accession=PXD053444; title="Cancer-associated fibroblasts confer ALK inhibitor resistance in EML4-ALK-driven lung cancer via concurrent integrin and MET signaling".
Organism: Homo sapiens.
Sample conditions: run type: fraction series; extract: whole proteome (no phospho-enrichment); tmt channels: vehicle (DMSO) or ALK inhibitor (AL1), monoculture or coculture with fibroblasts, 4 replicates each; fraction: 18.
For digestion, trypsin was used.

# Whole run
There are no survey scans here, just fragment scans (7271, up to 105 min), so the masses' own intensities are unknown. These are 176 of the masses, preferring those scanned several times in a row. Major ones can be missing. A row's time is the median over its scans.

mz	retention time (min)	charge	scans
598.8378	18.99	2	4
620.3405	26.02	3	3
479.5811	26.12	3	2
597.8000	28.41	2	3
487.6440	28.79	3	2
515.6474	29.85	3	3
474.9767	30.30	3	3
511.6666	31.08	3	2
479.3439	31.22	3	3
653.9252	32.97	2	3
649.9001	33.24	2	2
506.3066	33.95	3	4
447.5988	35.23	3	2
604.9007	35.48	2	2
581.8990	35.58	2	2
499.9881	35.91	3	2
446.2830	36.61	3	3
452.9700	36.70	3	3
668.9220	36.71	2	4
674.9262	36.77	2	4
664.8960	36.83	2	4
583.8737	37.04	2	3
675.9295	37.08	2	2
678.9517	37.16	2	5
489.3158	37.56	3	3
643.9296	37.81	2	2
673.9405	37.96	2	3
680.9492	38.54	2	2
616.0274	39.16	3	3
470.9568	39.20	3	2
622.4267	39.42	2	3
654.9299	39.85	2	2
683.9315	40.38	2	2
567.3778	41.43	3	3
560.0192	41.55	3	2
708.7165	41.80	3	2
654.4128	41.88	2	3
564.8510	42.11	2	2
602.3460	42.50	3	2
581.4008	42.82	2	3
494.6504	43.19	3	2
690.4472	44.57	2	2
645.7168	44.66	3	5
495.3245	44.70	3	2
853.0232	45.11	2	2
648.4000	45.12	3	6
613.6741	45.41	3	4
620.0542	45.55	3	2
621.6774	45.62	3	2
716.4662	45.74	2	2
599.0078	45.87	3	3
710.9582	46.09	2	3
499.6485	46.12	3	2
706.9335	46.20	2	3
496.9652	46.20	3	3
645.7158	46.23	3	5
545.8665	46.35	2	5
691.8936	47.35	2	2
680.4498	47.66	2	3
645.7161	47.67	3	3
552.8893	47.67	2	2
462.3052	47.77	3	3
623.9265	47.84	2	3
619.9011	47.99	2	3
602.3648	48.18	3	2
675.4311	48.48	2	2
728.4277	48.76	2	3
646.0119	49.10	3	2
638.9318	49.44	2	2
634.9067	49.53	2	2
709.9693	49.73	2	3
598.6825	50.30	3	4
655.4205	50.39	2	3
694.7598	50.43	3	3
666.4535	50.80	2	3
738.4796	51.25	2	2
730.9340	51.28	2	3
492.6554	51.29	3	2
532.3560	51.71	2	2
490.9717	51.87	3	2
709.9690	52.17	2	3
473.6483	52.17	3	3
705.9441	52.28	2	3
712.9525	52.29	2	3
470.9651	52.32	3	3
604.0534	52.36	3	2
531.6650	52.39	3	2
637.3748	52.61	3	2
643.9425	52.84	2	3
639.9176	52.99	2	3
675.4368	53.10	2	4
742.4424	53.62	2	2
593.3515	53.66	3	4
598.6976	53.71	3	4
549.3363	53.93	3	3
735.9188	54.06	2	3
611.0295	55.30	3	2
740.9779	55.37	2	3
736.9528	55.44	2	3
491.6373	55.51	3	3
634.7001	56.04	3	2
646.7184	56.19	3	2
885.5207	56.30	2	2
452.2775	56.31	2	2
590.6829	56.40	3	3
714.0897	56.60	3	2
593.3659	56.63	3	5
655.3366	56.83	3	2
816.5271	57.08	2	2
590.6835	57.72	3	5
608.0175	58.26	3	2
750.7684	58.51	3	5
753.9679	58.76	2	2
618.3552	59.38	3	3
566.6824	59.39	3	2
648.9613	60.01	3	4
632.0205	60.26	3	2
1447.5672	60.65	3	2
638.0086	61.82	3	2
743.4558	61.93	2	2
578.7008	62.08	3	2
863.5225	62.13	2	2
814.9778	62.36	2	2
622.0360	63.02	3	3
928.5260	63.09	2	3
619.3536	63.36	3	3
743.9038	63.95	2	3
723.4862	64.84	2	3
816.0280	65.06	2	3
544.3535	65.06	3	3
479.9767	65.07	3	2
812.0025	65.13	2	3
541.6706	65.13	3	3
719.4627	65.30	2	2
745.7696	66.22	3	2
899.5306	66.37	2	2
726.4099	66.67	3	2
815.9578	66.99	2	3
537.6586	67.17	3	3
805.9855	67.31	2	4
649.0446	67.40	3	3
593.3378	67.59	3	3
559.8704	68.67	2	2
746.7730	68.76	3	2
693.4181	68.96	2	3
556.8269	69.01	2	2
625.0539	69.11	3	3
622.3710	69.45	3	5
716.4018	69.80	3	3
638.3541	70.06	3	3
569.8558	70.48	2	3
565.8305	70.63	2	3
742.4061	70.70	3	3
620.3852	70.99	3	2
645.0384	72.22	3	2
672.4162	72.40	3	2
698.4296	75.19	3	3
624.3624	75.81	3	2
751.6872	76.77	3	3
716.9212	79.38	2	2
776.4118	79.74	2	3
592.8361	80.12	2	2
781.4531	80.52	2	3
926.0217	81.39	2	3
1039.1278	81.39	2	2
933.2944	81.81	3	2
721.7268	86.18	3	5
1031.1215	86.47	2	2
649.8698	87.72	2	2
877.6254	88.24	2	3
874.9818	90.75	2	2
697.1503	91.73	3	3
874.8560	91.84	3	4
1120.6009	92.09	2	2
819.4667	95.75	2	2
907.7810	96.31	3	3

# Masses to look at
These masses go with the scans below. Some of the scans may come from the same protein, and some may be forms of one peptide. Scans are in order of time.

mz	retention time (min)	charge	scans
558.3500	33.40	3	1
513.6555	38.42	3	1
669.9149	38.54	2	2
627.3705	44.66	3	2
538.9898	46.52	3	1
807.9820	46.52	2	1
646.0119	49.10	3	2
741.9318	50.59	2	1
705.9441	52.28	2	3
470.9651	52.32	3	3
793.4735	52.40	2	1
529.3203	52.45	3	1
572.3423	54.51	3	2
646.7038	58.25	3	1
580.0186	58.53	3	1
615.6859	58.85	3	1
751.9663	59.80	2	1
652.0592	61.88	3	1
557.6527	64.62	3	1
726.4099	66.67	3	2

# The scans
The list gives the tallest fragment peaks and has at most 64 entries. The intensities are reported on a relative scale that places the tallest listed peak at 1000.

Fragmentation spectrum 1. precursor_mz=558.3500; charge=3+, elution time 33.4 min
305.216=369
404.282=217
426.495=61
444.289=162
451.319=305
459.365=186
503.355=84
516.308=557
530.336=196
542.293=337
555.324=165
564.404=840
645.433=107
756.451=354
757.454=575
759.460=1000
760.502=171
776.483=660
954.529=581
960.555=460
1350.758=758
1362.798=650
Matches:
* (tmtpro)-VVTRHPDLK(tmtpro) (high, 99%)
Interpreted peaks:
y4-NH3: 759.460
y2: 564.404
y4: 776.483
whole tag: 305.216
y1: 451.319
b1: 404.282
b4: 760.502
b7 2+: 555.324
b2: 503.355

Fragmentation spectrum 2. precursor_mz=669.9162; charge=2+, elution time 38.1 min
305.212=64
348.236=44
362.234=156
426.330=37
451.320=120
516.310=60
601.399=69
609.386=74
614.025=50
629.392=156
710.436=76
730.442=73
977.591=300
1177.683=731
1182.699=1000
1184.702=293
Matches:
* (tmtpro)-GPGITGTK(tmtpro) (high, 99%)
Interpreted peaks:
y7: 977.591
b1: 362.234
b4: 629.392
y1: 451.320
y4: 710.436
y3: 609.386
b5: 730.442
a4: 601.399
whole tag: 305.212
b3: 516.310

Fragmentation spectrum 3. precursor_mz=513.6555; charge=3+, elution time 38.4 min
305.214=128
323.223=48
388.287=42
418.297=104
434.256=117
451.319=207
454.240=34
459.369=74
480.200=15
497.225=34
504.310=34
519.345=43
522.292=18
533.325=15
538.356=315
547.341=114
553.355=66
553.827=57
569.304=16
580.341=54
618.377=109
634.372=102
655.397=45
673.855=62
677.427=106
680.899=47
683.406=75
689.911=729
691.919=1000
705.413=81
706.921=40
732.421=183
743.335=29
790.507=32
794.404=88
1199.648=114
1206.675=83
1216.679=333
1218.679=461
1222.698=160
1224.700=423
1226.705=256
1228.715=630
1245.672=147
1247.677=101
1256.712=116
Matches:
* (tmtpro)-ELANIRSK(tmtpro) (fairly high, 90%)
Interpreted peaks:
y2: 538.356
y1: 451.319
b4: 732.421
whole tag: 305.214
b1: 434.256
b2: 547.341
b3: 618.377
y3-NH3: 677.427
y7 2+: 553.355
a2: 519.345
y4-NH3: 790.507

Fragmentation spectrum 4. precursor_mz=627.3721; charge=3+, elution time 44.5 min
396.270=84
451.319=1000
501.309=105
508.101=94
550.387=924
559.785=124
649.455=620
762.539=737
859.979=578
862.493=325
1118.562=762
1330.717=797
Matches:
* (tmtpro)-GRWQGNDIVVK(tmtpro) (fairly high, 90%)
Interpreted peaks:
y1: 451.319
y2: 550.387
b9: 1330.717
b7: 1118.562
y4: 762.539
y3: 649.455
b7 2+: 559.785
b2-NH3: 501.309

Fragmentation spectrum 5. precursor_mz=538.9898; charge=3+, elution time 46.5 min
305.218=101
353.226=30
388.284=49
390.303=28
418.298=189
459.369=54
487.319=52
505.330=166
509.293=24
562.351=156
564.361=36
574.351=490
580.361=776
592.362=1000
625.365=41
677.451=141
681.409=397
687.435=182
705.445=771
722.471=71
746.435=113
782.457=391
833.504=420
Matches:
* (tmtpro)-ISSLQTTEK(tmtpro) (high, 99%)
Interpreted peaks:
b3: 592.362
y2: 580.361
b4: 705.445
b3-H2O: 574.351
b5: 833.504
y3: 681.409
y4: 782.457
b1: 418.298
b4-H2O: 687.435
b2: 505.330
y2-H2O: 562.351
a4: 677.451
b2-H2O: 487.319
a3: 564.361
a1: 390.303

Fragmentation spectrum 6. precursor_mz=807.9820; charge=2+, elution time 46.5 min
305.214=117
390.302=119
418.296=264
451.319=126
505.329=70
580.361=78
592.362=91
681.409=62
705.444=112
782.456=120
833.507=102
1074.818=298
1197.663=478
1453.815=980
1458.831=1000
Same neutral mass as scan 5, at another charge and at about the same time. Recurring here: that scan's b1, b2, b3, b4, b5, y2, y3 and y4.
Matches:
* (tmtpro)-ISSLQTTEK(tmtpro) (high, 99%)
Interpreted peaks:
y8: 1197.663
b1: 418.296
y1: 451.319
y4: 782.456
a1: 390.302
whole tag: 305.214
b4: 705.444
b5: 833.507
b3: 592.362
y2: 580.361
b2: 505.329
y3: 681.409

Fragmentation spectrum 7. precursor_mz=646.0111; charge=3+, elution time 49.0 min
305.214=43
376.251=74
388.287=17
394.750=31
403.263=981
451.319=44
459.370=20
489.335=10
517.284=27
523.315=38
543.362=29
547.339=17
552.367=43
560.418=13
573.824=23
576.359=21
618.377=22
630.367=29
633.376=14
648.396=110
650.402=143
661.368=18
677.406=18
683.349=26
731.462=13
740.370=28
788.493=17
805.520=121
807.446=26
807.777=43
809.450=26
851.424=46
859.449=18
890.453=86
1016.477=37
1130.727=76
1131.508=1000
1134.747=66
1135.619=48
Matches:
* (tmtpro)-AFC(cam)GFEDPRTK(tmtpro) (high, 99%)
Interpreted peaks:
b7: 1131.508
y4 2+: 403.263
y4: 805.520
b1: 376.251
y1: 451.319
y2: 552.367
whole tag: 305.214
b2: 523.315
b6: 1016.477
y4-NH3 2+: 394.750
b4: 740.370
b3: 683.349
y4-NH3: 788.493

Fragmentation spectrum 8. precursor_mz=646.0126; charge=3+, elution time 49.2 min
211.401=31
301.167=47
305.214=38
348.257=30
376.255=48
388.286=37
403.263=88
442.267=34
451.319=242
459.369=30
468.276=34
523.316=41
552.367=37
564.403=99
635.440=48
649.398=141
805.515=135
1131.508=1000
The same precursor as scan 7 and at about the same time. Recurring here: that scan's b1, b2, b7, y1, y2, y4 and y4 2+.
Matches:
* (tmtpro)-AFC(cam)GFEDPRTK(tmtpro) (high, 99%)
Interpreted peaks:
b7: 1131.508
y1: 451.319
y4: 805.515
y4 2+: 403.263
b1: 376.255
b2: 523.316
whole tag: 305.214
y2: 552.367
a1: 348.257

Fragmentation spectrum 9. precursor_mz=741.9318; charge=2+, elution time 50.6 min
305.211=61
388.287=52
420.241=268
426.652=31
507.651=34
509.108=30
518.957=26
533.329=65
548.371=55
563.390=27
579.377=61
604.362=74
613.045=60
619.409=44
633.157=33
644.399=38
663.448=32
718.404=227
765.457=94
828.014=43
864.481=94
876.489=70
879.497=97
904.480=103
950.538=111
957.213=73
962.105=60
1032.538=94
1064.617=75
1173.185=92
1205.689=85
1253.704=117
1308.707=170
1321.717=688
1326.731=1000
Matches:
* (tmtpro)-DIANWQK(tmtpro) (high, 99%)
Interpreted peaks:
b1: 420.241
b4: 718.404
y5: 950.538
b5: 904.480
y4: 879.497
y3: 765.457
b6: 1032.538
b3: 604.362
a5: 876.489
b2: 533.329
whole tag: 305.211
y2: 579.377

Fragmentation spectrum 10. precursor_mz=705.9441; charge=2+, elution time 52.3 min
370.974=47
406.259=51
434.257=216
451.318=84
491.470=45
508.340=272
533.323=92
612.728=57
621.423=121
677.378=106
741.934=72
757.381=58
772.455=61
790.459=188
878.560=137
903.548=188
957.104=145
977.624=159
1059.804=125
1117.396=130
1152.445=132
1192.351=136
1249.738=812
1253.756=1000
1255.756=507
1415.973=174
Matches:
* (tmtpro)-EVGSIIGK(tmtpro) (high, 99%)
Interpreted peaks:
y2: 508.340
b1: 434.257
b5: 790.459
b6: 903.548
y7: 977.624
y6: 878.560
y3: 621.423
b4: 677.378
b2: 533.323
y1: 451.318
b5-H2O: 772.455
a1: 406.259

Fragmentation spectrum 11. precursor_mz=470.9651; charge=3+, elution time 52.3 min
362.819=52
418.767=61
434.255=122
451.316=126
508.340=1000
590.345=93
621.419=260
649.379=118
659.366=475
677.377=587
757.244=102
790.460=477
Same neutral mass as scan 10, in a different charge state and at about the same time. The peaks in common include scan 10's b1, b4, b5, y1, y2 and y3.
Matches:
* (tmtpro)-EVGSIIGK(tmtpro) (high, 99%)
Interpreted peaks:
y2: 508.340
b4: 677.377
b5: 790.460
b4-H2O: 659.366
y3: 621.419
y1: 451.316
b1: 434.255
a4: 649.379
b3: 590.345

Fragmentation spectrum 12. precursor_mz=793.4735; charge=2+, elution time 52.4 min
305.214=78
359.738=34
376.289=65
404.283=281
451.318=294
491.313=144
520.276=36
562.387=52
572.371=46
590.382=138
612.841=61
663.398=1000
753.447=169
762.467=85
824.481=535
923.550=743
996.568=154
Matches:
* (tmtpro)-VSVYAVPDK(tmtpro) (high, 99%)
Interpreted peaks:
y3: 663.398
b6: 923.550
b5: 824.481
y1: 451.318
b1: 404.283
b4: 753.447
y6: 996.568
b2: 491.313
b3: 590.382
y4: 762.467
whole tag: 305.214
a1: 376.289
a3: 562.387
b3-H2O: 572.371

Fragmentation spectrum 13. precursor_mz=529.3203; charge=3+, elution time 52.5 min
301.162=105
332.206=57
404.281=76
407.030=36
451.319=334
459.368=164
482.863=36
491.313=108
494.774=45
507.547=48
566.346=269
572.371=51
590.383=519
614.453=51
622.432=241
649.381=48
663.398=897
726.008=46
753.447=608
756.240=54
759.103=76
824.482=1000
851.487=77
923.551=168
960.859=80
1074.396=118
The same neutral mass as scan 12, at another charge and at about the same time. Shared peaks include that scan's b1, b2, b3, b4, b5, b6, y1 and y3.
Matches:
* (tmtpro)-VSVYAVPDK(tmtpro) (high, 99%)
Interpreted peaks:
b5: 824.482
y3: 663.398
b4: 753.447
b3: 590.383
y1: 451.319
y2: 566.346
b6: 923.551
b2: 491.313
b1: 404.281
y3 2+: 332.206
b3-H2O: 572.371

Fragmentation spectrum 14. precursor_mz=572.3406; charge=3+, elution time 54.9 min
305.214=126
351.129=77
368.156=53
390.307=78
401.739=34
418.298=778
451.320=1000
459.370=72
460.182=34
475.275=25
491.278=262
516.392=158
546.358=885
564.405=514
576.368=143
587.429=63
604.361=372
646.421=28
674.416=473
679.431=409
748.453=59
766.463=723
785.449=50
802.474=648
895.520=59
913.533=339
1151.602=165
Matches:
* (tmtpro)-IQQQFSDLK(tmtpro) (high, 99%)
Interpreted peaks:
y1: 451.320
b2: 546.358
b1: 418.298
y4: 766.463
b4: 802.474
y2: 564.405
b3: 674.416
y3: 679.431
y5: 913.533
b7: 1151.602
whole tag: 305.214
a1: 390.307
y4-H2O: 748.453
y5-H2O: 895.520
b4-NH3: 785.449
a3: 646.421

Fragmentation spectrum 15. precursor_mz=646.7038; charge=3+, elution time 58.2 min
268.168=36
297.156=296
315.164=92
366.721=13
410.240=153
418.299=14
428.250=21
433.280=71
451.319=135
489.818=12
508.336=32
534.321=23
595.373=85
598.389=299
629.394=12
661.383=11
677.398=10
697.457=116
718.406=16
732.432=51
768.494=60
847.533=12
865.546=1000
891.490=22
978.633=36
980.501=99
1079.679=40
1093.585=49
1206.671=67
Matches:
* (tmtpro)-INEGFDLLHSGK(tmtpro) (high, 99%)
Interpreted peaks:
y1: 451.319
b6: 980.501
y3: 595.373
b8: 1206.671
y4: 732.432
b7: 1093.585
b4: 718.406
b1: 418.299
y4 2+: 366.721
b3: 661.383

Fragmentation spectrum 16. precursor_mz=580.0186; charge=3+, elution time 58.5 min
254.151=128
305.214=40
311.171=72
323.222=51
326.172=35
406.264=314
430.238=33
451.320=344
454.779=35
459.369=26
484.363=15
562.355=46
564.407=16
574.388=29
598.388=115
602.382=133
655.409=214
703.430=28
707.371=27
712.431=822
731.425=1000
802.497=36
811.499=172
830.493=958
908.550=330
Matches:
* (tmtpro)-TPVEVPVGGFK(tmtpro) (high, 99%)
Interpreted peaks:
b4: 731.425
b5: 830.493
y4: 712.431
y1: 451.320
y6: 908.550
b1: 406.264
y3: 655.409
y5: 811.499
b3: 602.382
int. PVG: 254.151
y2: 598.388
int. PVGG: 311.171
whole tag: 305.214
a5: 802.497
y6 2+: 454.779
int. PVE: 326.172
a3: 574.388
a4: 703.430

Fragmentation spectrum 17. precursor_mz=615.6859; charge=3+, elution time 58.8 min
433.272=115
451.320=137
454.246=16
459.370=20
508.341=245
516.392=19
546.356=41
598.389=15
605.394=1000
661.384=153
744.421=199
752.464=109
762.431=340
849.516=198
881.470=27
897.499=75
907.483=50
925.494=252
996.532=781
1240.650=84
Matches:
* (tmtpro)-QLDTYAPFPGK(tmtpro) (high, 99%)
Interpreted peaks:
y3: 605.394
b6: 996.532
b4: 762.431
b5: 925.494
y2: 508.341
b4-H2O: 744.421
y5: 849.516
b3: 661.384
y1: 451.320
b1: 433.272
y4: 752.464
b8: 1240.650
a5: 897.499
b5-H2O: 907.483
b2: 546.356

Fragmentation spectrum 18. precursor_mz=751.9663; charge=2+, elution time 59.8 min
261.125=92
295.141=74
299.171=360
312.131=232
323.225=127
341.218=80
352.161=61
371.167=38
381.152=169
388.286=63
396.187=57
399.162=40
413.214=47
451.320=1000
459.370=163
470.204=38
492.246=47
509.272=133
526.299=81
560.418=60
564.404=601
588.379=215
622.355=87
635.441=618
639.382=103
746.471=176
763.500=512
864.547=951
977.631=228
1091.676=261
Matches:
* GQILNLTQALK(tmtpro) (high, 99%)
Interpreted peaks:
y1: 451.320
y5: 864.547
y3: 635.441
y2: 564.404
y4: 763.500
b3: 299.171
y7: 1091.676
y6: 977.631
y4-NH3: 746.471
b5-NH3: 509.272
b6: 639.382
b6-NH3: 622.355
b5: 526.299
int. ILN: 341.218

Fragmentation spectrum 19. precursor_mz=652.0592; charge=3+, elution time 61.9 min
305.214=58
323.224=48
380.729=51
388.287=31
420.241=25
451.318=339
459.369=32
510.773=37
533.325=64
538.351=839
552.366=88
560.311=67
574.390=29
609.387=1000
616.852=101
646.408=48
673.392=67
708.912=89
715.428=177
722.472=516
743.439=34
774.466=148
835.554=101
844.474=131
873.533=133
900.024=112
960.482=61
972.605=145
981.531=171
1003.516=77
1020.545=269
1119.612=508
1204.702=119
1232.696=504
Matches:
* (tmtpro)-VRAEMEVLLASK(tmtpro) (high, 99%)
Interpreted peaks:
y3: 609.387
y2: 538.351
y4: 722.472
b7: 1119.612
b8: 1232.696
y1: 451.318
b6: 1020.545
a8: 1204.702
y5: 835.554
b8 2+: 616.852
b10 2+: 708.912
b6-NH3: 1003.516
b9 2+: 673.392
b7 2+: 560.311
whole tag: 305.214
b6 2+: 510.773
b4-NH3: 743.439
Apparently also in the isolation window: (tmtpro)-DLIQVVHEYTK(tmtpro)/3 at m/z 651.71, with b2 533.325, y2 552.366, b3 646.408, y3 715.428, b4 774.466, y4 844.474, b5 873.533, b6 972.605, y5 981.531

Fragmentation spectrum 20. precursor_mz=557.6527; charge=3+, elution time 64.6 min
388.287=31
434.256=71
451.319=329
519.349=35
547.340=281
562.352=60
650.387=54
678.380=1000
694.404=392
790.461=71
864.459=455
Matches:
* (tmtpro)-ELMWLNEK(tmtpro) (high, 99%)
Interpreted peaks:
b3: 678.380
b4: 864.459
y3: 694.404
y1: 451.319
b2: 547.340
b1: 434.256
y4-NH3: 790.461
y2-H2O: 562.352
a3: 650.387
a2: 519.349

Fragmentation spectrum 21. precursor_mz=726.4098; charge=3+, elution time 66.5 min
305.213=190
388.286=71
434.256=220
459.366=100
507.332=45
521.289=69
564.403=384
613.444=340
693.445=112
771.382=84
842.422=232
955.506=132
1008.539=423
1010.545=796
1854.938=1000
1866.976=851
Matches:
* (tmtpro)-ESYSALMRELELK(tmtpro) (high, 99%)
Interpreted peaks:
y2: 564.403
b5: 842.422
b1: 434.256
whole tag: 305.213
b6: 955.506
y3: 693.445
b4: 771.382
b2: 521.289

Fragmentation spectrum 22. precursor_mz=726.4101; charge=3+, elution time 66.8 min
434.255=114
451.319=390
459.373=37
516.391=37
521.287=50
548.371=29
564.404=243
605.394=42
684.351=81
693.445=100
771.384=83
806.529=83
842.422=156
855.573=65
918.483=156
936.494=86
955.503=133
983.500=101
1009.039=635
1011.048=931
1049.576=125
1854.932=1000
The same precursor as scan 21 and at about the same time. The peaks in common include scan 21's b1, b2, b4, b5, b6, y2 and y3.
Matches:
* (tmtpro)-ESYSALMRELELK(tmtpro) (high, 99%)
Interpreted peaks:
y1: 451.319
y2: 564.404
b5: 842.422
b6: 955.503
b1: 434.255
y3: 693.445
b4: 771.384
y4: 806.529
b3: 684.351
b2: 521.287

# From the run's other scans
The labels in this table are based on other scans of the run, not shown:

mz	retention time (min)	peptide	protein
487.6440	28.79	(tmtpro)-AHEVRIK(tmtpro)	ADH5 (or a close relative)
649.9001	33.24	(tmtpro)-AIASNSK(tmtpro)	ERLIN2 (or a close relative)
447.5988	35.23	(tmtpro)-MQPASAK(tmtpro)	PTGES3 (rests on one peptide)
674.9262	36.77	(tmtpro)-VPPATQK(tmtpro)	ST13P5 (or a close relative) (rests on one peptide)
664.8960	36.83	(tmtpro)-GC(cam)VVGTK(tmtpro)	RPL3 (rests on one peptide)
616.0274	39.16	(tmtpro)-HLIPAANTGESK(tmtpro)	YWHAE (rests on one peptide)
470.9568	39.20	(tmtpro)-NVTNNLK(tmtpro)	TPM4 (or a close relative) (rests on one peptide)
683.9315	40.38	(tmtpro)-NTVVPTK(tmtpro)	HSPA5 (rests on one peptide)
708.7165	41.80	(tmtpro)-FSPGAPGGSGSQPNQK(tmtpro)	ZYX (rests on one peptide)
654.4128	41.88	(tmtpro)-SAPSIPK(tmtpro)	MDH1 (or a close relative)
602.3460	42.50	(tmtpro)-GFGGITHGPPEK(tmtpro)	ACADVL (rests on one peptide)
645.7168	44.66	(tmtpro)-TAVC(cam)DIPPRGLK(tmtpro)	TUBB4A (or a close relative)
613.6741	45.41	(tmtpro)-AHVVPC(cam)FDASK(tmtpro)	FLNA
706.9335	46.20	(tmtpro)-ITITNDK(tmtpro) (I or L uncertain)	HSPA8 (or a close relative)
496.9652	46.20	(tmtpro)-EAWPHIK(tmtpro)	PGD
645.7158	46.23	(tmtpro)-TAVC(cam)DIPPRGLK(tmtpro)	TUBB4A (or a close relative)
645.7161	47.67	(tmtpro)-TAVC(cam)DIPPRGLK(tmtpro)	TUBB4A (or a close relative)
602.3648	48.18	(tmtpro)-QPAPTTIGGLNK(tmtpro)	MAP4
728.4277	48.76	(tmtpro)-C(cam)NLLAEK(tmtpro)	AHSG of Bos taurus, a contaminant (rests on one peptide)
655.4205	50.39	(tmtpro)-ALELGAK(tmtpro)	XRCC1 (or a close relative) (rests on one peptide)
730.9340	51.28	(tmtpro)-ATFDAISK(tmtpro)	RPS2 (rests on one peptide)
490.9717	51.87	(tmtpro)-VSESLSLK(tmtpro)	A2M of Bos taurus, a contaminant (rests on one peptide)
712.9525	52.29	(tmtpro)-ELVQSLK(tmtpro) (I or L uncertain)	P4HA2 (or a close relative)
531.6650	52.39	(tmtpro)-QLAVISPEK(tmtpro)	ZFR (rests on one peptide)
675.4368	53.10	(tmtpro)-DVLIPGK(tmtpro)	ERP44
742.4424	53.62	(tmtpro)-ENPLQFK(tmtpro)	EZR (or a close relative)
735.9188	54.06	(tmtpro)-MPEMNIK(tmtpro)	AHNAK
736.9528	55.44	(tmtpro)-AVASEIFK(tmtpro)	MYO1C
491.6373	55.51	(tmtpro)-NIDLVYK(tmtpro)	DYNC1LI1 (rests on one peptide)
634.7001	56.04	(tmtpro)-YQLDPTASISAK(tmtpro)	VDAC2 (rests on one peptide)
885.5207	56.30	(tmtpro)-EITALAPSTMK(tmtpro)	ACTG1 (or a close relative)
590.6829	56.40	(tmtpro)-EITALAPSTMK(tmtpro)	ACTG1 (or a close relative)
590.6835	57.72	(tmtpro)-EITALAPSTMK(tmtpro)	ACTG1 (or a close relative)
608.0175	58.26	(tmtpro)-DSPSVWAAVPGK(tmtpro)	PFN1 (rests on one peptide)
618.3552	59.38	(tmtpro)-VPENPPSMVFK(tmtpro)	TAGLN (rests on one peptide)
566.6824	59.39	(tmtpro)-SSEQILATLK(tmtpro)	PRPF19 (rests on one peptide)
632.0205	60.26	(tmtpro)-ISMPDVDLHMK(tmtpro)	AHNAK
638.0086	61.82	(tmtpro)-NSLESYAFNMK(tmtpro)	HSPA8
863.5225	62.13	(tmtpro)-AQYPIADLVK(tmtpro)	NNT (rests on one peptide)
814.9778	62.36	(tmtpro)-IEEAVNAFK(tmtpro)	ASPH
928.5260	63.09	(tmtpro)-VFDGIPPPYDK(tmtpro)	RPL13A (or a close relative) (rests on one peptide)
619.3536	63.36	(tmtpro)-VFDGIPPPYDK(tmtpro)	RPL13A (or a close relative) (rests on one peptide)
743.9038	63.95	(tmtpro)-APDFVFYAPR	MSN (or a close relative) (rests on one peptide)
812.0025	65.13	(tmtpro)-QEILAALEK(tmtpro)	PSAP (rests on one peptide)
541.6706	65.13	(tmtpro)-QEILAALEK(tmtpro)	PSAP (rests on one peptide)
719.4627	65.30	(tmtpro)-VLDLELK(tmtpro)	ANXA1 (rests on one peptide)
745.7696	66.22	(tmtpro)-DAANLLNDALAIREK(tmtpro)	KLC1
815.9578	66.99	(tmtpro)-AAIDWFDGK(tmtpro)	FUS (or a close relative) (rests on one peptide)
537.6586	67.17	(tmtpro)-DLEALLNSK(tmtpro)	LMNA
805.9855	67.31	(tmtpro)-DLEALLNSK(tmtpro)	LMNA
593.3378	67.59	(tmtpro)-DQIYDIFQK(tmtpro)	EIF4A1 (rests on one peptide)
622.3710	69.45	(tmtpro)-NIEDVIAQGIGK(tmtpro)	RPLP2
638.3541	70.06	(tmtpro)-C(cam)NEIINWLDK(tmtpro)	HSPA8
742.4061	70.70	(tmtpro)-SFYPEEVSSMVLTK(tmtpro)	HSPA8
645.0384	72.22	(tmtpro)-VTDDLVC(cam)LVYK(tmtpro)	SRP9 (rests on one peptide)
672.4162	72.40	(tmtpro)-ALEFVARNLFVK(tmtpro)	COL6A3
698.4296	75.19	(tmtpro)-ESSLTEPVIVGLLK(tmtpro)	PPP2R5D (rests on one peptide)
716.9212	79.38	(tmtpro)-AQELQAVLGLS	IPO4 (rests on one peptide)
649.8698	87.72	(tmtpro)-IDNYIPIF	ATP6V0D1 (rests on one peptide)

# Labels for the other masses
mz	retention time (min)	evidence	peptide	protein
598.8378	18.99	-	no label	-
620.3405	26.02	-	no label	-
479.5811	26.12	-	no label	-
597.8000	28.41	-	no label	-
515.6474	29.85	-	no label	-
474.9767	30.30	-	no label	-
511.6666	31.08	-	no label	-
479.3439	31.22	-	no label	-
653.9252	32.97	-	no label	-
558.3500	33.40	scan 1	(tmtpro)-VVTRHPDLK(tmtpro)	CAPNS1
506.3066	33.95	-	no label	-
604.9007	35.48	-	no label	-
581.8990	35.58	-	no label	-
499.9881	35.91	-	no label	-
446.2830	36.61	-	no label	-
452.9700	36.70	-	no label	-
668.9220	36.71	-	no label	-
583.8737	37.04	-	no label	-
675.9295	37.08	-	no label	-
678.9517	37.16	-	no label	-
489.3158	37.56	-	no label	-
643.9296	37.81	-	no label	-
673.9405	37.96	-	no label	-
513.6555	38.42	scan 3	(tmtpro)-ELANIRSK(tmtpro)	AP2A1 (or a close relative)
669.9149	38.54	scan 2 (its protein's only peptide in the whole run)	(tmtpro)-GPGITGTK(tmtpro)	RBM10 (rests on one peptide)
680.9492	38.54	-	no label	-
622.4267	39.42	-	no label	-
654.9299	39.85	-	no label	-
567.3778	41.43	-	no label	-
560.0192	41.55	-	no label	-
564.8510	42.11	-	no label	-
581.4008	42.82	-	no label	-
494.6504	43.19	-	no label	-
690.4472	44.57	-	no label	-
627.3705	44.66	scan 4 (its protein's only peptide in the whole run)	(tmtpro)-GRWQGNDIVVK(tmtpro)	ILK (rests on one peptide)
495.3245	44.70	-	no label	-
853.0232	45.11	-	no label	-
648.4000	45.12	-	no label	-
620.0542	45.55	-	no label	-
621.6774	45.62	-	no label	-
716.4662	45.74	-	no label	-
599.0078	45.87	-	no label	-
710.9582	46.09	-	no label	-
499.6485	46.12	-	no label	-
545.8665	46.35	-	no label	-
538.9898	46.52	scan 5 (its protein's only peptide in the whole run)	(tmtpro)-ISSLQTTEK(tmtpro)	ITGAV (rests on one peptide)
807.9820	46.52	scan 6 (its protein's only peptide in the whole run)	(tmtpro)-ISSLQTTEK(tmtpro)	ITGAV (rests on one peptide)
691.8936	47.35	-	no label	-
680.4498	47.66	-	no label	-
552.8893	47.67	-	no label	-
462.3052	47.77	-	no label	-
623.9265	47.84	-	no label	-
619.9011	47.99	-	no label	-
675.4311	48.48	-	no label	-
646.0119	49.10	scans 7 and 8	(tmtpro)-AFC(cam)GFEDPRTK(tmtpro)	PLEC
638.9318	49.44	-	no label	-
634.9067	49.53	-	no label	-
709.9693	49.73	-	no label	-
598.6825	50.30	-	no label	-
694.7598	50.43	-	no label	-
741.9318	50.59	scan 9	(tmtpro)-DIANWQK(tmtpro)	PRPF6
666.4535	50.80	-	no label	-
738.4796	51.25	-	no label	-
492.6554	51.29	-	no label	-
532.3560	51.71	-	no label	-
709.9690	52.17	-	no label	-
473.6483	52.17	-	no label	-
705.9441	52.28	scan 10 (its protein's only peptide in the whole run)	(tmtpro)-EVGSIIGK(tmtpro)	PCBP1 (or a close relative) (rests on one peptide)
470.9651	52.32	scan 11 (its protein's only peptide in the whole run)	(tmtpro)-EVGSIIGK(tmtpro)	PCBP1 (or a close relative) (rests on one peptide)
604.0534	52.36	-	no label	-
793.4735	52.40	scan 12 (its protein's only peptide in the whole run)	(tmtpro)-VSVYAVPDK(tmtpro)	ERAP1 (rests on one peptide)
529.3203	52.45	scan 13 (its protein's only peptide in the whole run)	(tmtpro)-VSVYAVPDK(tmtpro)	ERAP1 (rests on one peptide)
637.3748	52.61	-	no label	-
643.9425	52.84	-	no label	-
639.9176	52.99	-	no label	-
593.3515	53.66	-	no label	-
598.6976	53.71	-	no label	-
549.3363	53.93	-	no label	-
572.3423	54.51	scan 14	(tmtpro)-IQQQFSDLK(tmtpro)	PRPF6
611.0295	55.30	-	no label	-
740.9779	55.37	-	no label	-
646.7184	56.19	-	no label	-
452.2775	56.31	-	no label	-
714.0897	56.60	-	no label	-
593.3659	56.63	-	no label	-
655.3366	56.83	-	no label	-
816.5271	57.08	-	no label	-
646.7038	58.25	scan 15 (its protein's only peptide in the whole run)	(tmtpro)-INEGFDLLHSGK(tmtpro)	ADH1B (or a close relative) (rests on one peptide)
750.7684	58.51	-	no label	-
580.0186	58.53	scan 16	(tmtpro)-TPVEVPVGGFK(tmtpro)	PLEC
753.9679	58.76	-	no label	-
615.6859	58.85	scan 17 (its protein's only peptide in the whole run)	(tmtpro)-QLDTYAPFPGK(tmtpro)	NUP205 (rests on one peptide)
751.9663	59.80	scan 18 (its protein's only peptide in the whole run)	GQILNLTQALK(tmtpro)	PI4K2A (rests on one peptide)
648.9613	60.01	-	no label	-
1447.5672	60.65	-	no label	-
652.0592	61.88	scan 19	(tmtpro)-VRAEMEVLLASK(tmtpro)	PLEC
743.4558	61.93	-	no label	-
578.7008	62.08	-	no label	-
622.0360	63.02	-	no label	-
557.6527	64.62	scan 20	(tmtpro)-ELMWLNEK(tmtpro)	PLEC
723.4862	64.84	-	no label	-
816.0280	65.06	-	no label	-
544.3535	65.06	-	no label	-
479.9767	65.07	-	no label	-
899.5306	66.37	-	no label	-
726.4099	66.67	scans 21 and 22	(tmtpro)-ESYSALMRELELK(tmtpro)	PLEC
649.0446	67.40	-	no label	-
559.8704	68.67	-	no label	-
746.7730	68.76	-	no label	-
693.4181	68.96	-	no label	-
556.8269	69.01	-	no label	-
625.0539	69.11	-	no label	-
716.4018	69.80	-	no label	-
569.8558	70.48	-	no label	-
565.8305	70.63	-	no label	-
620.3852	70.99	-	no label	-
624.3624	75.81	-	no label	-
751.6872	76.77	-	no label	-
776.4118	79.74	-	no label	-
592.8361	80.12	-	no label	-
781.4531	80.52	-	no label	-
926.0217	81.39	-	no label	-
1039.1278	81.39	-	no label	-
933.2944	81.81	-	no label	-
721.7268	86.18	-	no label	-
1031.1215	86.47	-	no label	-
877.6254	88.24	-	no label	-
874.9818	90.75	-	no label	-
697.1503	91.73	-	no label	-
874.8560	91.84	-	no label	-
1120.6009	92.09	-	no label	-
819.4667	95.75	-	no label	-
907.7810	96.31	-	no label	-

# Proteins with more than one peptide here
- Scans 7, 8, 16, 19, 20, 21 and 22: 5 peptides of Plectin (PLEC, Q15149). These scans cover residues 765-772, 793-805, 1897-1908, 3374-3384 and 4492-4502 of its 4684 residues.
- Scans 9 and 14: 2 peptides of Pre-mRNA-processing factor 6 (PRPF6, O94906). These scans cover residues 138-146 and 918-924 of its 941 residues.